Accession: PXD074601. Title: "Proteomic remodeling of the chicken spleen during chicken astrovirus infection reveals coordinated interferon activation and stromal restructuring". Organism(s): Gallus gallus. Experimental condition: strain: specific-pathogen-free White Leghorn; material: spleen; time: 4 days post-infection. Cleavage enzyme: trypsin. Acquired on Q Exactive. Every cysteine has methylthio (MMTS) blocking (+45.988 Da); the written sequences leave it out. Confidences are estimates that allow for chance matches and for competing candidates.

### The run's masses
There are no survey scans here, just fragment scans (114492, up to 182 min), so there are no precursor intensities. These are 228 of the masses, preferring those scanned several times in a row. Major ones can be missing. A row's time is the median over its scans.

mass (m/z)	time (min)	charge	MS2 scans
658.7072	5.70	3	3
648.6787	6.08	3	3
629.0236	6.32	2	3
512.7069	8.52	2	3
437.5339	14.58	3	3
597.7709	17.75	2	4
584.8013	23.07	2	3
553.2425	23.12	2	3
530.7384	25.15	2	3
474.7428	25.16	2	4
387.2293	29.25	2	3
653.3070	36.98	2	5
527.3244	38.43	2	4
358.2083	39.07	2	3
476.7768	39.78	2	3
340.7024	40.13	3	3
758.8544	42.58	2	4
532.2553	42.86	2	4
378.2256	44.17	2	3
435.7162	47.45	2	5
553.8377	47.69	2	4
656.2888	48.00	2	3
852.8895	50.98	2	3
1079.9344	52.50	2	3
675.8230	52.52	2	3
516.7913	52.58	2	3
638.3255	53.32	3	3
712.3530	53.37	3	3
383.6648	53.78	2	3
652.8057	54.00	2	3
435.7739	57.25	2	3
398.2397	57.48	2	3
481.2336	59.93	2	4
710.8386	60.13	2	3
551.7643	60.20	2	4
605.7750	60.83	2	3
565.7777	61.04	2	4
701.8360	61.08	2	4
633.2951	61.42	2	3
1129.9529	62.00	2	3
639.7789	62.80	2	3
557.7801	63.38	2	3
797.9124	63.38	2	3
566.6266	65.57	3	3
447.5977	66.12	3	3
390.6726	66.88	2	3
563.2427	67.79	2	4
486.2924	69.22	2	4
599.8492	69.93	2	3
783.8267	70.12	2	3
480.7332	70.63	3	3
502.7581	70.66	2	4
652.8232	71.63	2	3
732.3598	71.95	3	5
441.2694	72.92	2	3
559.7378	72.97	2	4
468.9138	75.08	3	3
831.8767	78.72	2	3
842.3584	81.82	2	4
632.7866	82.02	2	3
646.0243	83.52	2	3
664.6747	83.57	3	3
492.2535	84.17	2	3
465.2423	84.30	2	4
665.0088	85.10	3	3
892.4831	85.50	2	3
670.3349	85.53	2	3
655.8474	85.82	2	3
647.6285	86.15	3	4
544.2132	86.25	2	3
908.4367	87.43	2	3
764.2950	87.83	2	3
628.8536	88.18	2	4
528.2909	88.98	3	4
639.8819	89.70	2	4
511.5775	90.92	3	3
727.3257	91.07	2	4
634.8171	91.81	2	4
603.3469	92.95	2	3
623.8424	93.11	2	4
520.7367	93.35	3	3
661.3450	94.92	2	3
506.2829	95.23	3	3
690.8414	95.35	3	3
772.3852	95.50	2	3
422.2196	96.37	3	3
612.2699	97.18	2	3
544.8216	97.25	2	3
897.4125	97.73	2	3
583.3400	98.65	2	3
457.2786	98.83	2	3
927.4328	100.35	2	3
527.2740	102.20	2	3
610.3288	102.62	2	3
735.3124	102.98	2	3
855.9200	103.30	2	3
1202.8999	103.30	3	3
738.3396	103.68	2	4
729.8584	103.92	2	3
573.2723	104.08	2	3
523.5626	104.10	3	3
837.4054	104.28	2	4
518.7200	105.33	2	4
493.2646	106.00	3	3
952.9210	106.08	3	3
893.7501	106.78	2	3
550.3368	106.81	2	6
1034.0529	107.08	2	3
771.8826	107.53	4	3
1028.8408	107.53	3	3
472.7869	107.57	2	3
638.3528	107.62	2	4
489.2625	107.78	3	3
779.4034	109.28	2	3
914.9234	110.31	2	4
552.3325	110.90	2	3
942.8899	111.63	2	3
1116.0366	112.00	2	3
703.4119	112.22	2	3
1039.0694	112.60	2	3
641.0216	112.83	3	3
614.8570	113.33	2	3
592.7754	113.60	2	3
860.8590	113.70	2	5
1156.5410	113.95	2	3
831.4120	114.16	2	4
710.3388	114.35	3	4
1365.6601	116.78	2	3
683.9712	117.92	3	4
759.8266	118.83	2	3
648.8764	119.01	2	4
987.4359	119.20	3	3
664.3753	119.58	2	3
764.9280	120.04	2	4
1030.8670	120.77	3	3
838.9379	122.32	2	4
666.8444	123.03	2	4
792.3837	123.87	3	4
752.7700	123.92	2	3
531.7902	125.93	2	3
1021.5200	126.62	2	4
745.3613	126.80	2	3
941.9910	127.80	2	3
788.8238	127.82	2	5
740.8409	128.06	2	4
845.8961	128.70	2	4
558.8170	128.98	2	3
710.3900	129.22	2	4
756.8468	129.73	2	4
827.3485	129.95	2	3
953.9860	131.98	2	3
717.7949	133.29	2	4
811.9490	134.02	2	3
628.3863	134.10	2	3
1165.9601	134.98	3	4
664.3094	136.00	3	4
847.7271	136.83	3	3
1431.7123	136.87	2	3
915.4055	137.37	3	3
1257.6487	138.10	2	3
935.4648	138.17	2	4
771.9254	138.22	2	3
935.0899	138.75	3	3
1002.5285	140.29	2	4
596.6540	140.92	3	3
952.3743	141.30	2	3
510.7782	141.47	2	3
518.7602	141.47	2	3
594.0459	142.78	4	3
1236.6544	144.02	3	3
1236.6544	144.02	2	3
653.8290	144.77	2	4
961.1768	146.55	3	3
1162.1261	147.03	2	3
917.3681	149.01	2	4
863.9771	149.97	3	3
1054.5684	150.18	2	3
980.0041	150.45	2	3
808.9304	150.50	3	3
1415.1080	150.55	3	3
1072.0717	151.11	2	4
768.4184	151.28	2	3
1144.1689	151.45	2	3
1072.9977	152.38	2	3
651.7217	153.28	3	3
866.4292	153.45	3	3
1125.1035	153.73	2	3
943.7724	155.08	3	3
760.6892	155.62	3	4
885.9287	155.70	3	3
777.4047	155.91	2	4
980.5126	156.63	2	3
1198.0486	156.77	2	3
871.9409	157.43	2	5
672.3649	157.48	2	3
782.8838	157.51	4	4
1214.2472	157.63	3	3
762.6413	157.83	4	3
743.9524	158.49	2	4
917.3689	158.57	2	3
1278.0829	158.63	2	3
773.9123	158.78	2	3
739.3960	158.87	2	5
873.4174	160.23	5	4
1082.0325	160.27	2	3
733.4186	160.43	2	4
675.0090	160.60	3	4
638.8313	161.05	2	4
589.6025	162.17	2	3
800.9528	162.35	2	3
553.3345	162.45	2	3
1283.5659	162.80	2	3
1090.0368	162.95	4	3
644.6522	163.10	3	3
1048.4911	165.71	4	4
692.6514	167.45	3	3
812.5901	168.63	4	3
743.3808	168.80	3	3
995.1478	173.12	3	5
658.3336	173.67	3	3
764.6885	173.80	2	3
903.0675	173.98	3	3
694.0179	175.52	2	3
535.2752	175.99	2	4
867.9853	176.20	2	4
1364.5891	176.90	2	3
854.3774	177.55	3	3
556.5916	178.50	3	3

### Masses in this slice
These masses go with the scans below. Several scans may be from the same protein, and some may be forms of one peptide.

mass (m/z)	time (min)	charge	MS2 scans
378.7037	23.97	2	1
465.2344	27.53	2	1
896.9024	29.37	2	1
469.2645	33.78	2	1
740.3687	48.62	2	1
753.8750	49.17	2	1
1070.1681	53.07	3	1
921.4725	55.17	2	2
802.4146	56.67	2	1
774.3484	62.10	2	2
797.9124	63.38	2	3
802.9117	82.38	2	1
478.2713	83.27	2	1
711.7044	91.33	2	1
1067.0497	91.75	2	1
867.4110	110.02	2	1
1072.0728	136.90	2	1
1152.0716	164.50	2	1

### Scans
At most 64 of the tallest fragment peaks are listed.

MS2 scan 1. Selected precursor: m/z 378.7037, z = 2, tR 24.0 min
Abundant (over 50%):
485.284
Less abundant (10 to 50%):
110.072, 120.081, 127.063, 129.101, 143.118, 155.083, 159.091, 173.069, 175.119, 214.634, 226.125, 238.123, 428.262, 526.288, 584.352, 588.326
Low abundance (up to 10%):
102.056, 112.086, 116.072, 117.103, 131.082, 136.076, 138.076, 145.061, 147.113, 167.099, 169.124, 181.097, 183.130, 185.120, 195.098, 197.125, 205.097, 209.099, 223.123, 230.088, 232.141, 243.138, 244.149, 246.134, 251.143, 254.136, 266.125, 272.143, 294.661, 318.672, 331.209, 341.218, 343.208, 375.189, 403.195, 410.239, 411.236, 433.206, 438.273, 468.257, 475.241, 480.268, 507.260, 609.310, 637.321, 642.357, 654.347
Peak identities: immonium R-NH3 (112.086) | a2 (145.061) | int. GP (155.083) | y1 (175.119) | y4²⁺ (214.634) | y2 (232.141) | y3 (331.209) | y4-NH3 (411.236) | y4 (428.262) | y5-NH3 (468.257) | y5 (485.284) | b6-H2O (507.260) | y6 (584.352)
Assignment: GDVGPVGR
Probability: 99%
Protein: Collagen alpha-2(I) chain (COL1A2, P02467)

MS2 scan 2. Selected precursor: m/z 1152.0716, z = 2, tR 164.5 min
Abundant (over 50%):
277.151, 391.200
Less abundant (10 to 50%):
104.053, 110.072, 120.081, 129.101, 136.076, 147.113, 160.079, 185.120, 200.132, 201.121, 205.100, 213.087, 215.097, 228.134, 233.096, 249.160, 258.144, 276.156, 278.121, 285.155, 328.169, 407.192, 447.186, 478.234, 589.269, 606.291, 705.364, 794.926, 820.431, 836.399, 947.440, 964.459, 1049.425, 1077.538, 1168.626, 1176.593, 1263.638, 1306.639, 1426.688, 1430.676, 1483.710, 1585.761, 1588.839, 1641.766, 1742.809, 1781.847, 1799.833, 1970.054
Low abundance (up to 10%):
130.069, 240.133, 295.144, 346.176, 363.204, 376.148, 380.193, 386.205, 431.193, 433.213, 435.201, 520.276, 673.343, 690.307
Peak identities: immonium M (104.053) | y1-H2O (129.101) | immonium Y (136.076) | y1 (147.113) | int. NL (228.134) | a2 (249.160) | y2-H2O (258.144) | y2 (276.156) | b2 (277.151) | int. NLG (285.155) | a3 (363.204) | int. NLGT (386.205) | b3 (391.200) | y3 (407.192) | y4 (478.234) | y5-NH3 (589.269) | y5 (606.291) | y6 (705.364) | b8 (820.431) | y7 (836.399) | y8-NH3 (947.440) | y8 (964.459) | y9 (1077.538) | y10 (1176.593) | y11 (1263.638) | y12 (1426.688) | y13 (1483.710) | y15 (1641.766) | y17-H2O (1781.847) | y17 (1799.833)
Assignment: IYNLGTGTGYSVLQMVQAMEK
Probability: 99%
Protein: UDP-glucose 4-epimerase (GALE, A0A8V0YTL8)

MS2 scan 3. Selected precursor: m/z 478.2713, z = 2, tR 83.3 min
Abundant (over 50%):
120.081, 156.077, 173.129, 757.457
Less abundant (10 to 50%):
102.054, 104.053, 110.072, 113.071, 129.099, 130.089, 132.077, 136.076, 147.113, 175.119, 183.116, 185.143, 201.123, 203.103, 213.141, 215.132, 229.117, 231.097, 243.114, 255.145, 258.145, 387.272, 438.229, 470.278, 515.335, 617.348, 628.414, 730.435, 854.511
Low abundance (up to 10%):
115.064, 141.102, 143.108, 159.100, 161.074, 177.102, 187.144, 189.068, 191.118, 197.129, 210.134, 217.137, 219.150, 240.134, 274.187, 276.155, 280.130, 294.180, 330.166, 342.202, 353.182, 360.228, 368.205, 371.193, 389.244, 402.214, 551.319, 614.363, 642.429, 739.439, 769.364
Peak identities: -
Assignment: unidentified

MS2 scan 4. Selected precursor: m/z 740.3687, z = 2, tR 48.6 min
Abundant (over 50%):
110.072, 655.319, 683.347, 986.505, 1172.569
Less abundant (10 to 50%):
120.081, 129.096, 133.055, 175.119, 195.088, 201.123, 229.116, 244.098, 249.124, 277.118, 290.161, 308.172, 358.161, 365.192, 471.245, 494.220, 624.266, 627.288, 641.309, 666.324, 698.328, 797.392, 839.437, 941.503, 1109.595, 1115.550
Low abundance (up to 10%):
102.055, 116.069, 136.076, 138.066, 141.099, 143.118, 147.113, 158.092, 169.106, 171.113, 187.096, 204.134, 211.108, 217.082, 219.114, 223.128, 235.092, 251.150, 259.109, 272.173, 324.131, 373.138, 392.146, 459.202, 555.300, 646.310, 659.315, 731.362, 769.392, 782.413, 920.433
Peak identities: immonium E (102.055) | immonium H (110.072) | immonium F (120.081) | a2 (143.118) | y1-NH3 (158.092) | b2 (171.113) | y1 (175.119) | int. HG (195.088) | int. EF-CO (249.124) | int. LH (251.150) | int. EF-H2O (259.109) | y2 (272.173) | int. EF (277.118) | b3-H2O (290.161) | b3 (308.172) | int. HGE (324.131) | b4 (365.192) | b6 (641.309) | y13-H2O²⁺ (646.310) | y13²⁺ (655.319) | y7-NH3 (666.324) | y7 (683.347) | b7 (698.328) | precursor-H2O²⁺ (731.362) | y8 (782.413) | b8 (797.392) | y9 (839.437) | y10 (986.505) | y11 (1115.550) | y12 (1172.569)
Assignment: GLHGEFGVP[Oxidation]GP[Oxidation]AGPR
Probability: 60%
Close rivals: GLHGEFGVP[Oxidation]GPAGP[Oxidation]R 10%
Protein: Collagen alpha-2(I) chain (COL1A2, P02467), if the peptide is right

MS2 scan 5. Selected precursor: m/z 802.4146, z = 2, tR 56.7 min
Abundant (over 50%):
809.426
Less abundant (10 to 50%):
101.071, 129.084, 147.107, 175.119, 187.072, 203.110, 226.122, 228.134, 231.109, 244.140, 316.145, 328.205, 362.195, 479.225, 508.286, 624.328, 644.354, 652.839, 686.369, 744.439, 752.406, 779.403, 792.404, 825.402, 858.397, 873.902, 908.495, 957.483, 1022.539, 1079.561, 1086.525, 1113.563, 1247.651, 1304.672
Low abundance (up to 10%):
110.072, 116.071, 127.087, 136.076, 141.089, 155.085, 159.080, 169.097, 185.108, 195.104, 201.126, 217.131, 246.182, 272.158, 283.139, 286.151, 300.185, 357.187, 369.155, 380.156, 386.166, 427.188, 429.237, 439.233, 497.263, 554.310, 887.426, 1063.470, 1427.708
Peak identities: y1 (175.119) | b2 (187.072) | a3 (272.158) | int. GPAG (283.139) | int. PAGNV (439.233) | y6 (554.310) | y14²⁺ (624.328) | y15²⁺ (652.839) | y8 (752.406) | y9-NH3 (792.404) | y9 (809.426) | y10 (908.495) | y11 (1022.539) | y12 (1079.561) | y14 (1247.651) | y15 (1304.672)
Assignment: GEIGPAGNVGPTGPAGPR
Probability: 99%
Protein: Collagen alpha-2(I) chain (COL1A2, P02467)

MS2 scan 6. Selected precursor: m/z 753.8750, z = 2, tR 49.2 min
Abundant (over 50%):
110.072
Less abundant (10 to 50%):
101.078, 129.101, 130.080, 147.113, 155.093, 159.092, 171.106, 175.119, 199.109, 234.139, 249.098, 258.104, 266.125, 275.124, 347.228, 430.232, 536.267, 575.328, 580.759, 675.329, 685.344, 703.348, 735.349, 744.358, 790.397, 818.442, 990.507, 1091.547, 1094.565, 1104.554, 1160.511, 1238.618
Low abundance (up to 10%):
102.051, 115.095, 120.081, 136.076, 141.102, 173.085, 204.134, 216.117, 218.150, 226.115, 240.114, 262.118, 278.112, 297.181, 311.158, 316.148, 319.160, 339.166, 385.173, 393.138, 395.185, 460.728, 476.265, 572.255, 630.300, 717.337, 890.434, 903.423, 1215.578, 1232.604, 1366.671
Peak identities: immonium H (110.072) | y1-H2O (129.101) | y1 (147.113) | immonium W (159.092) | y2 (234.139) | b2 (275.124) | y3 (347.228) | b3-H2O (385.173) | y4 (476.265) | b9-NH3²⁺ (572.255) | b9²⁺ (580.759) | b5 (630.300) | y11²⁺ (685.344) | b6 (717.337) | y6 (790.397) | b7 (903.423) | y8 (990.507) | y9 (1104.554) | b9 (1160.511) | y10-NH3 (1215.578) | y10 (1232.604)
Assignment: HHQNLSWQEISK
Probability: 99%
Protein: 2-methoxy-6-polyprenyl-1,4-benzoquinol methylase, mitochondrial (COQ5, Q5ZLL5)

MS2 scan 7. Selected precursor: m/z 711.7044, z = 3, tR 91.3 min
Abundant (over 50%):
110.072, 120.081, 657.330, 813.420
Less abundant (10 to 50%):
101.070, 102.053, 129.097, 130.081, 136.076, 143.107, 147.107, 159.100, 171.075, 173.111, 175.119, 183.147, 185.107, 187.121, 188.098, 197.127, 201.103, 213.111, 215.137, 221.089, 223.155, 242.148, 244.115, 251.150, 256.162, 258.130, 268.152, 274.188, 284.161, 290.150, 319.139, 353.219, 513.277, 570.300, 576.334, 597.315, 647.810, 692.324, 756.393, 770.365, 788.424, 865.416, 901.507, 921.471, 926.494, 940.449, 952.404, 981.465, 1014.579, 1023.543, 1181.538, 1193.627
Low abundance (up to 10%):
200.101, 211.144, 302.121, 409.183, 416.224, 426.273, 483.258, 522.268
Peak identities: immonium E (102.053) | y1 (175.119) | y4-NH3²⁺ (200.101) | int. GIA (242.148) | a3 (256.162) | b3 (284.161) | y4 (416.224) | int. P[Oxidation]GIAGA (483.258) | y5 (513.277) | y6 (570.300) | y13²⁺ (597.315) | y7 (657.330) | y8 (756.393) | y9 (813.420) | y10 (926.494) | y11 (1023.543) | y13 (1193.627)
Assignment: GLP[Oxidation]GIAGATGEP[Oxidation]GPLGVSGPP[Oxidation]GAR
Probability: 35%
Protein: Collagen alpha-2(I) chain (COL1A2, P02467), if the peptide is right

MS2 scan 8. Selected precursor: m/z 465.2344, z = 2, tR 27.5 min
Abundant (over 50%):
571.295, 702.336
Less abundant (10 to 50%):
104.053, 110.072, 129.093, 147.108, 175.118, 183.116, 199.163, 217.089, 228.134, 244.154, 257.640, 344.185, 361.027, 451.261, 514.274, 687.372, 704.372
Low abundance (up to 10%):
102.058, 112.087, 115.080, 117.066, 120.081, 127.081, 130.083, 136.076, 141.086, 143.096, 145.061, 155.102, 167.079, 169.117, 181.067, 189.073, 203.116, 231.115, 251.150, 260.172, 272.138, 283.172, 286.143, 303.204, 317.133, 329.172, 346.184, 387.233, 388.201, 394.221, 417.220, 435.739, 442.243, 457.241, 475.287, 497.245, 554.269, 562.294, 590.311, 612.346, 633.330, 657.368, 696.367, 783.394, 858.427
Peak identities: immonium M (104.053) | immonium R-NH3 (112.087) | y1 (175.118) | b3 (228.134) | int. VM (231.115) | y5²⁺ (257.640) | y2-NH3 (272.138) | y3 (346.184) | y4 (417.220) | y5-NH3 (497.245) | y5 (514.274) | y6-NH3 (554.269) | y6 (571.295) | y7 (702.336) | y9 (858.427)
Assignment: AGVMGPAGNR
Probability: 99%
Protein: Collagen alpha-2(I) chain (COL1A2, P02467)

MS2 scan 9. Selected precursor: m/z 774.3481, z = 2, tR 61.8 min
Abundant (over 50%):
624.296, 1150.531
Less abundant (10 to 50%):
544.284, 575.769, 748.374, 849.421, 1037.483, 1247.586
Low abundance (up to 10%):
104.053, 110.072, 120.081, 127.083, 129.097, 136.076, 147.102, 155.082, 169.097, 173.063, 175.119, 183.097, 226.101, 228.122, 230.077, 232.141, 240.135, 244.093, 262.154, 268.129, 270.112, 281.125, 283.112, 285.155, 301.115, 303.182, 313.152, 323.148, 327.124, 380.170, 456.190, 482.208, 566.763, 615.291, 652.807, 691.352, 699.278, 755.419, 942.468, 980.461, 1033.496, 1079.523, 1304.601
Peak identities: immonium M (104.053) | immonium F (120.081) | int. GP (155.082) | y1 (175.119) | y2 (232.141) | b3 (244.093) | int. GPP[Oxidation] (268.129) | b4 (301.115) | int. P[Oxidation]GAA (313.152) | y6 (544.284) | y12-H2O²⁺ (566.763) | y12²⁺ (575.769) | y13-H2O²⁺ (615.291) | y13²⁺ (624.296) | y14²⁺ (652.807) | y7 (691.352) | b8 (699.278) | y8 (748.374) | y9 (849.421) | y10 (980.461) | y11 (1037.483) | y12 (1150.531) | y13 (1247.586) | y14 (1304.601)
Assignment: GDAGPP[Oxidation]GMTGFP[Oxidation]GAAGR
Probability: 75%
Protein: Collagen alpha-2(I) chain (COL1A2, P02467), if the peptide is right

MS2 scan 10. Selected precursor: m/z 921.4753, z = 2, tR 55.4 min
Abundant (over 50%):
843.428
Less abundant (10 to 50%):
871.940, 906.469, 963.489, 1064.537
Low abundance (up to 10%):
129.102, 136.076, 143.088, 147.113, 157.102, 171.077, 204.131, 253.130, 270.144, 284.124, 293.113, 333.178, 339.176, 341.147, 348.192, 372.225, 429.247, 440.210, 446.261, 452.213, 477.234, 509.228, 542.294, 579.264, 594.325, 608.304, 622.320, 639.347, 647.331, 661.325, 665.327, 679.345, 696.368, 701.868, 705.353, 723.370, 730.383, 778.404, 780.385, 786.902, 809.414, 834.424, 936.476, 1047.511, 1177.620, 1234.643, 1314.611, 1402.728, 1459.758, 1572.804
Peak identities: a2 (129.102) | y1 (147.113) | int. GP[Oxidation] (171.077) | y2 (204.131) | b3 (270.144) | int. GP[Oxidation]P[Oxidation] (284.124) | int. GP[Oxidation]P[Oxidation]G (341.147) | y4 (372.225) | y5 (429.247) | b5 (440.210) | int. P[Oxidation]P[Oxidation]GPA (452.213) | y6 (542.294) | b7 (608.304) | y7-NH3 (622.320) | y7 (639.347) | b8 (665.327) | y8-NH3 (679.345) | y8 (696.368) | y16²⁺ (701.868) | y17²⁺ (730.383) | b9 (778.404) | y18²⁺ (786.902) | y9 (809.414) | y19-H2O²⁺ (834.424) | y19²⁺ (843.428) | y20²⁺ (871.940) | y10 (906.469) | b11 (936.476) | y11 (963.489) | y12-NH3 (1047.511) | y12 (1064.537) | y13 (1177.620) | y14 (1234.643) | y16 (1402.728) | y17 (1459.758) | y18 (1572.804)
Assignment: VGP[Oxidation]P[Oxidation]GPAGITGPP[Oxidation]GPP[Oxidation]GPAGK
Probability: 90%
Protein: Collagen alpha-2(I) chain (COL1A2, P02467)

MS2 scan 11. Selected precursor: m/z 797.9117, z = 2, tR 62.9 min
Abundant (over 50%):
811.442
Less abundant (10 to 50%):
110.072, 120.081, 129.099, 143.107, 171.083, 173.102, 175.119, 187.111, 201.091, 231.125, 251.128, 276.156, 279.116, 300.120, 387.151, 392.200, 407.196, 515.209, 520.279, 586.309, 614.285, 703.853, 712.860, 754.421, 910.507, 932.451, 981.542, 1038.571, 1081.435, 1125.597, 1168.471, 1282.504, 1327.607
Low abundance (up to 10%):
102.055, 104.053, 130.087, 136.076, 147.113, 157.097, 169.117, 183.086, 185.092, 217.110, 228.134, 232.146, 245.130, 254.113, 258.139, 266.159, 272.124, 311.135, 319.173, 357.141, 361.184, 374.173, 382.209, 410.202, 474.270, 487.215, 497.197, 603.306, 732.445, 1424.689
Peak identities: immonium E (102.055) | y1 (175.119) | int. GAV (228.134) | int. P[Oxidation]GE (300.120) | y3 (319.173) | int. P[Oxidation]GES (387.151) | int. P[Oxidation]GESGA (515.209) | b7 (614.285) | y16-H2O²⁺ (703.853) | y16²⁺ (712.860) | y8 (754.421) | y9 (811.442) | y10 (910.507) | y11 (981.542) | y12 (1038.571) | y13 (1125.597)
Assignment: GLP[Oxidation]GESGAVGPAGPIGSR
Probability: 70%
Protein: Collagen alpha-2(I) chain (COL1A2, P02467), if the peptide is right

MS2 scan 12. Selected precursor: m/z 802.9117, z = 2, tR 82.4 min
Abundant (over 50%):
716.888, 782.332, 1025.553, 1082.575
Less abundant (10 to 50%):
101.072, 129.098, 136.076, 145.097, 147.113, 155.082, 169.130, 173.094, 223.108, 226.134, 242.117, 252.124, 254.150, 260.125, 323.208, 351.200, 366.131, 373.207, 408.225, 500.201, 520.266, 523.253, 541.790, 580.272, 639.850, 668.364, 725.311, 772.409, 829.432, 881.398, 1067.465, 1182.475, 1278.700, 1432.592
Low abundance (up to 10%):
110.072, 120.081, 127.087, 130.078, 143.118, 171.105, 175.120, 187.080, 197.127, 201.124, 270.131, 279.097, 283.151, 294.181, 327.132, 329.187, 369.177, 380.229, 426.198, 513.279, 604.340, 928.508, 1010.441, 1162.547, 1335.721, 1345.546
Peak identities: immonium F (120.081) | y1 (175.120) | a3 (242.117) | int. GPV (254.150) | b4 (327.132) | int. PGPV (351.200) | int. PGPVG (408.225) | y11²⁺ (513.279) | b6 (523.253) | y12²⁺ (541.790) | b7 (580.272) | y14²⁺ (639.850) | y15²⁺ (668.364) | y16²⁺ (716.888) | y8 (772.409) | y9 (829.432) | y10 (928.508) | y11 (1025.553) | y12 (1082.575) | y14 (1278.700) | y15 (1335.721)
Assignment: GDPGPVGPVGPAGAFGPR
Probability: 99%
Protein: Collagen alpha-2(I) chain (COL1A2, P02467)

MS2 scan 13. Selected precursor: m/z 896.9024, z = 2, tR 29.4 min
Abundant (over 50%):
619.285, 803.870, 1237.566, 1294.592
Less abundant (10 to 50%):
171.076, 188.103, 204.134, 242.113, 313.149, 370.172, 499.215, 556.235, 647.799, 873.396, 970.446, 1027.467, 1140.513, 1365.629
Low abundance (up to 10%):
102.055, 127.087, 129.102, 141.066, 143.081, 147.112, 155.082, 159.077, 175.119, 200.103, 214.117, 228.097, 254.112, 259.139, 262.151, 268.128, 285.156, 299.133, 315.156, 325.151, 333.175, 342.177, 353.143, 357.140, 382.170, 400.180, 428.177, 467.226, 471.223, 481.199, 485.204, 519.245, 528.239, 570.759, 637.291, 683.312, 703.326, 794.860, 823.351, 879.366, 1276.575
Peak identities: immonium E (102.055) | int. GP-CO (127.087) | y1-H2O (129.102) | int. AA (143.081) | y1 (147.112) | int. GP (155.082) | a2 (159.077) | int. P[Oxidation]G (171.076) | int. GAA (200.103) | y2 (204.134) | int. P[Oxidation]GA (242.113) | int. GPP[Oxidation] (268.128) | int. GPSG (299.133) | int. P[Oxidation]GAA (313.149) | int. GPP[Oxidation]G (325.151) | y3 (333.175) | b4 (357.140) | int. P[Oxidation]GAAG (370.172) | a5 (400.180) | b5 (428.177) | int. P[Oxidation]GAAGP (467.226) | a6 (471.223) | b6-H2O (481.199) | b6 (499.215) | y5 (519.245) | a7 (528.239) | b7 (556.235) | y12²⁺ (570.759) | y13²⁺ (619.285) | y14²⁺ (647.799) | y15²⁺ (683.312) | y7 (703.326) | y18-H2O²⁺ (794.860) | y18²⁺ (803.870) | b10 (823.351) | y9 (873.396) | y10 (970.446) | y11 (1027.467) | y12 (1140.513) | y13 (1237.566) | y14-H2O (1276.575) | y14 (1294.592) | y15 (1365.629)
Assignment: GEP[Oxidation]GAAGPP[Oxidation]GPP[Oxidation]GPSGEEGK
Probability: 75%
Protein: Collagen alpha-2(I) chain (COL1A2, P02467), if the peptide is right

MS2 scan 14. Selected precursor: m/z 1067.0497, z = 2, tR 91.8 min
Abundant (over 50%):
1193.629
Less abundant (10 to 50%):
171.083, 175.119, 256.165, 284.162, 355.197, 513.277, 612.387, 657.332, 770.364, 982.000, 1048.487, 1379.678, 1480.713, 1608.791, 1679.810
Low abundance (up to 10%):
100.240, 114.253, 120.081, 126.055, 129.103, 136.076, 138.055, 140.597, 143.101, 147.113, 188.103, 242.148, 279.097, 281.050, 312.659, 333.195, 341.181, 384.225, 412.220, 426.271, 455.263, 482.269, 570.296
Peak identities: y1 (175.119) | int. GIA (242.148) | a3 (256.165) | b3 (284.162) | b4 (341.181) | int. P[Oxidation]GIA (355.197) | int. P[Oxidation]GIAG (412.220) | y5 (513.277) | y6 (570.296) | y7 (657.332) | y22²⁺ (982.000) | y13 (1193.629) | y15 (1379.678) | y16 (1480.713) | y18 (1608.791) | y19 (1679.810)
Assignment: GLP[Oxidation]GIAGATGEP[Oxidation]GPLGVSGPP[Oxidation]GAR
Probability: 65%
Protein: Collagen alpha-2(I) chain (COL1A2, P02467), if the peptide is right

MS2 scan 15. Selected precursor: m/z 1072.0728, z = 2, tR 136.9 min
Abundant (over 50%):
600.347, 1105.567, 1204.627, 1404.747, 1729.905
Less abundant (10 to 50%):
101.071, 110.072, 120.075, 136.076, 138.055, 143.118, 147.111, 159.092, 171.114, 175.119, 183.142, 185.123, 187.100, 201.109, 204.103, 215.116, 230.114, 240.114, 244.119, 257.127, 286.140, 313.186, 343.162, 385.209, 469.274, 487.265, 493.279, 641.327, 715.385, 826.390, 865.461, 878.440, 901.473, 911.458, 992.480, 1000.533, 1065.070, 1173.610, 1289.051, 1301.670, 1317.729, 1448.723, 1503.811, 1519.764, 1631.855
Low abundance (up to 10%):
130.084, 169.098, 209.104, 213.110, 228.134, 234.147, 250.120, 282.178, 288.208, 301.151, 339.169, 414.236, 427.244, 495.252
Peak identities: immonium Q (101.071) | y1 (175.119) | y2 (288.208) | b3 (313.186) | b4 (414.236) | b5-H2O (493.279) | y16²⁺ (865.461) | y11 (1173.610) | y12 (1301.670) | y13 (1448.723) | y14 (1519.764) | y16 (1729.905)
Assignment: IAQTPIAFQELDITDGAALR
Probability: 90%
Protein: UDP-glucose 4-epimerase (GALE, A0A8V0YTL8)

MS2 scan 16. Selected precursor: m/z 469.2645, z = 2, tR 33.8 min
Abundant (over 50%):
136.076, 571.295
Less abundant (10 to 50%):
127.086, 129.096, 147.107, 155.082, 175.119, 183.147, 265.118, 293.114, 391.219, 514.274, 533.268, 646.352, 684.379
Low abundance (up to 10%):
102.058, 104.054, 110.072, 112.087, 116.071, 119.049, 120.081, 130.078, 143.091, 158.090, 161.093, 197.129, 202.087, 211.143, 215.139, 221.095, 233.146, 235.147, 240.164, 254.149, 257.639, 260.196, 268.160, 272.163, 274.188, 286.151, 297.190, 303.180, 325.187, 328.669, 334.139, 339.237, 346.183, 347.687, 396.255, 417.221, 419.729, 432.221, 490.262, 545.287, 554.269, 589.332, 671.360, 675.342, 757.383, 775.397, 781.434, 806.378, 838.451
Peak identities: immonium R-NH3 (112.087) | y1-NH3 (158.090) | y1 (175.119) | b3 (254.149) | y5²⁺ (257.639) | y6²⁺ (286.151) | int. GPIG (325.187) | y3 (346.183) | y8²⁺ (391.219) | y4 (417.221) | y9²⁺ (419.729) | y5 (514.274) | y6-NH3 (554.269) | y6 (571.295) | y7 (684.379) | y8 (781.434) | y9 (838.451)
Assignment: VGPIGPAGNR
Probability: 99%
Protein: Collagen alpha-2(I) chain (COL1A2, P02467)
Looks chimeric with: YEITEQR/2 at m/z 469.73, with b2 (293.114) | y2 (303.180) | y3 (432.221) | y4 (533.268) | y5 (646.352) | y6 (775.397)

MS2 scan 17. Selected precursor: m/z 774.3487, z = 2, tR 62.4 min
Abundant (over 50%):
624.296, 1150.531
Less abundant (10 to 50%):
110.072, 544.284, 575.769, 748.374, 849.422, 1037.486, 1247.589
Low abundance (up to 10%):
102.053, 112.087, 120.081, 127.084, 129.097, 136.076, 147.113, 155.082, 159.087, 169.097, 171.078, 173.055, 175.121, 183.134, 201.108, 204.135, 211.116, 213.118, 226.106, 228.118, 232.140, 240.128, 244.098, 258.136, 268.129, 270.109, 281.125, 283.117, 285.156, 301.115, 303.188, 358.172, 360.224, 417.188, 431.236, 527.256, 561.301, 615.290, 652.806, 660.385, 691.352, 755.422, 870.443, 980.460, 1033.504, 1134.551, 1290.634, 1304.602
Peak identities: immonium R-NH3 (112.087) | immonium F (120.081) | int. GP (155.082) | int. P[Oxidation]G (171.078) | b2 (173.055) | y1 (175.121) | y2 (232.140) | int. GPP[Oxidation] (268.129) | b4 (301.115) | y5 (431.236) | y6-NH3 (527.256) | y6 (544.284) | y12²⁺ (575.769) | y13-H2O²⁺ (615.290) | y13²⁺ (624.296) | y14²⁺ (652.806) | y7 (691.352) | y8 (748.374) | y9 (849.422) | y10 (980.460) | y11 (1037.486) | y12 (1150.531) | y13 (1247.589) | y14 (1304.602)
Assignment: GDAGPP[Oxidation]GMTGFP[Oxidation]GAAGR
Probability: 75%
Protein: Collagen alpha-2(I) chain (COL1A2, P02467), if the peptide is right

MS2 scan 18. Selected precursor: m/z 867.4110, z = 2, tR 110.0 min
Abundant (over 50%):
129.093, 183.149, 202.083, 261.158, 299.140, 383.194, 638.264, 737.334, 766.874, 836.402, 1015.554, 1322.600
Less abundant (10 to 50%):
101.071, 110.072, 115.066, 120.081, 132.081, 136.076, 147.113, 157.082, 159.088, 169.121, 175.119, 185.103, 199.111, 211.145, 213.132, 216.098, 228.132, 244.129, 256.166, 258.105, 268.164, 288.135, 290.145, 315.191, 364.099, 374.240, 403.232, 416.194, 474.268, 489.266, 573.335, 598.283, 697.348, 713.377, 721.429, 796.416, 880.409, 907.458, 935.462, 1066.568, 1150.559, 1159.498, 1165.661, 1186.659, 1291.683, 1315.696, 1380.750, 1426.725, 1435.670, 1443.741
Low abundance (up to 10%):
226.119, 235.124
Peak identities: immonium Q (101.071) | y1 (147.113) | b2 (202.083) | y2-NH3 (244.129) | y2 (261.158) | int. PLG (268.164) | b3 (299.140) | int. VCD (364.099) | y3 (374.240) | int. PLGD (383.194) | y4 (489.266) | int. PLGDSQ (598.283) | y5 (638.264) | y6 (737.334) | y14²⁺ (766.874) | y7 (836.402) | b9-H2O (880.409) | y8 (935.462) | y10 (1150.559) | y12 (1322.600)
Assignment: SNPLGDSQVVVCDINK
Probability: 99%
Protein: 2-methoxy-6-polyprenyl-1,4-benzoquinol methylase, mitochondrial (COQ5, Q5ZLL5)

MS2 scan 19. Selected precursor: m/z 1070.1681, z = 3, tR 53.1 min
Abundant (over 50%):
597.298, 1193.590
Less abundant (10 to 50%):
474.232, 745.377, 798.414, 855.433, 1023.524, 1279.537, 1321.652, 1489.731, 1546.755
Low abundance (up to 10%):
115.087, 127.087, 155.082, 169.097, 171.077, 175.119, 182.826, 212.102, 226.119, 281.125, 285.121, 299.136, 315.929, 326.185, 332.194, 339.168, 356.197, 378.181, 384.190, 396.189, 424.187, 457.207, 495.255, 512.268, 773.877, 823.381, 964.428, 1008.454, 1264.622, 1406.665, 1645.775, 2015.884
Peak identities: a2 (127.087) | b2 (155.082) | int. PA (169.097) | int. P[Oxidation]G (171.077) | y1 (175.119) | int. GPG (212.102) | int. GPA (226.119) | b4-H2O (281.125) | int. P[Oxidation]GN (285.121) | b4 (299.136) | int. PSGP (339.168) | b5-H2O (378.181) | int. P[Oxidation]GNV (384.190) | b5 (396.189) | y4-NH3 (457.207) | y4 (474.232) | int. PGGIP[Oxidation]G (495.255) | y11²⁺ (512.268) | y13²⁺ (597.298) | y17²⁺ (745.377) | y18²⁺ (773.877) | y8 (798.414) | y9 (855.433) | b22-NH3²⁺ (964.428) | b23²⁺ (1008.454) | y11 (1023.524) | y13 (1193.590) | y14 (1264.622) | b14 (1279.537) | y15 (1321.652) | y17 (1489.731) | y18 (1546.755) | b23 (2015.884)
Assignment: GPSGPP[Oxidation]GP[Oxidation]DGNKGEP[Oxidation]GNVGPAGAP[Oxidation]GPAGPGGIP[Oxidation]GER
Probability: 30%
Protein: Collagen alpha-2(I) chain (COL1A2, P02467), if the peptide is right

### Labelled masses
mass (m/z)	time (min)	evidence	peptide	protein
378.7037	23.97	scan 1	GDVGPVGR	COL1A2
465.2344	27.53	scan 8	AGVMGPAGNR	COL1A2
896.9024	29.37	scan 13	GEP[Oxidation]GAAGPP[Oxidation]GPP[Oxidation]GPSGEEGK (uncertain)	COL1A2, if the peptide is right
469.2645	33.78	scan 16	VGPIGPAGNR	COL1A2
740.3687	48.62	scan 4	GLHGEFGVP[Oxidation]GP[Oxidation]AGPR (uncertain)	COL1A2, if the peptide is right
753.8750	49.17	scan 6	HHQNLSWQEISK	COQ5
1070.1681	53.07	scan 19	GPSGPP[Oxidation]GP[Oxidation]DGNKGEP[Oxidation]GNVGPAGAP[Oxidation]GPAGPGGIP[Oxidation]GER (only a guess)	COL1A2, if the peptide is right
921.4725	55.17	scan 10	VGP[Oxidation]P[Oxidation]GPAGITGPP[Oxidation]GPP[Oxidation]GPAGK	COL1A2
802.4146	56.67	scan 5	GEIGPAGNVGPTGPAGPR	COL1A2
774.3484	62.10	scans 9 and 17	GDAGPP[Oxidation]GMTGFP[Oxidation]GAAGR (uncertain)	COL1A2, if the peptide is right
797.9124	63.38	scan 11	GLP[Oxidation]GESGAVGPAGPIGSR (uncertain)	COL1A2, if the peptide is right
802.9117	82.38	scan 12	GDPGPVGPVGPAGAFGPR	COL1A2
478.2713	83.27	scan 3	unlabelled	-
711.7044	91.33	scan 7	GLP[Oxidation]GIAGATGEP[Oxidation]GPLGVSGPP[Oxidation]GAR (only a guess)	COL1A2, if the peptide is right
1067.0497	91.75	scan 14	GLP[Oxidation]GIAGATGEP[Oxidation]GPLGVSGPP[Oxidation]GAR (uncertain)	COL1A2, if the peptide is right
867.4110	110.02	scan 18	SNPLGDSQVVVCDINK	COQ5
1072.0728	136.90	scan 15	IAQTPIAFQELDITDGAALR	GALE
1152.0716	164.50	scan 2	IYNLGTGTGYSVLQMVQAMEK	GALE

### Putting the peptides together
- Scans 1, 5, 8, 10, 12 and 16: 6 peptides of Collagen alpha-2(I) chain (COL1A2, P02467). These scans cover residues 264-281, 413-422, 476-485, 794-814, 822-829 and 978-995 of its 1363 residues. Scans 4, 7, 9, 11, 13, 14, 17 and 19 may belong here too.
- Scans 2 and 15: 2 peptides of UDP-glucose 4-epimerase (GALE, A0A8V0YTL8). These scans cover residues 55-74 and 266-286 of its 388 residues.
- Scans 6 and 18: 2 peptides of 2-methoxy-6-polyprenyl-1,4-benzoquinol methylase, mitochondrial (COQ5, Q5ZLL5). These scans cover residues 125-136 and 143-158 of its 311 residues.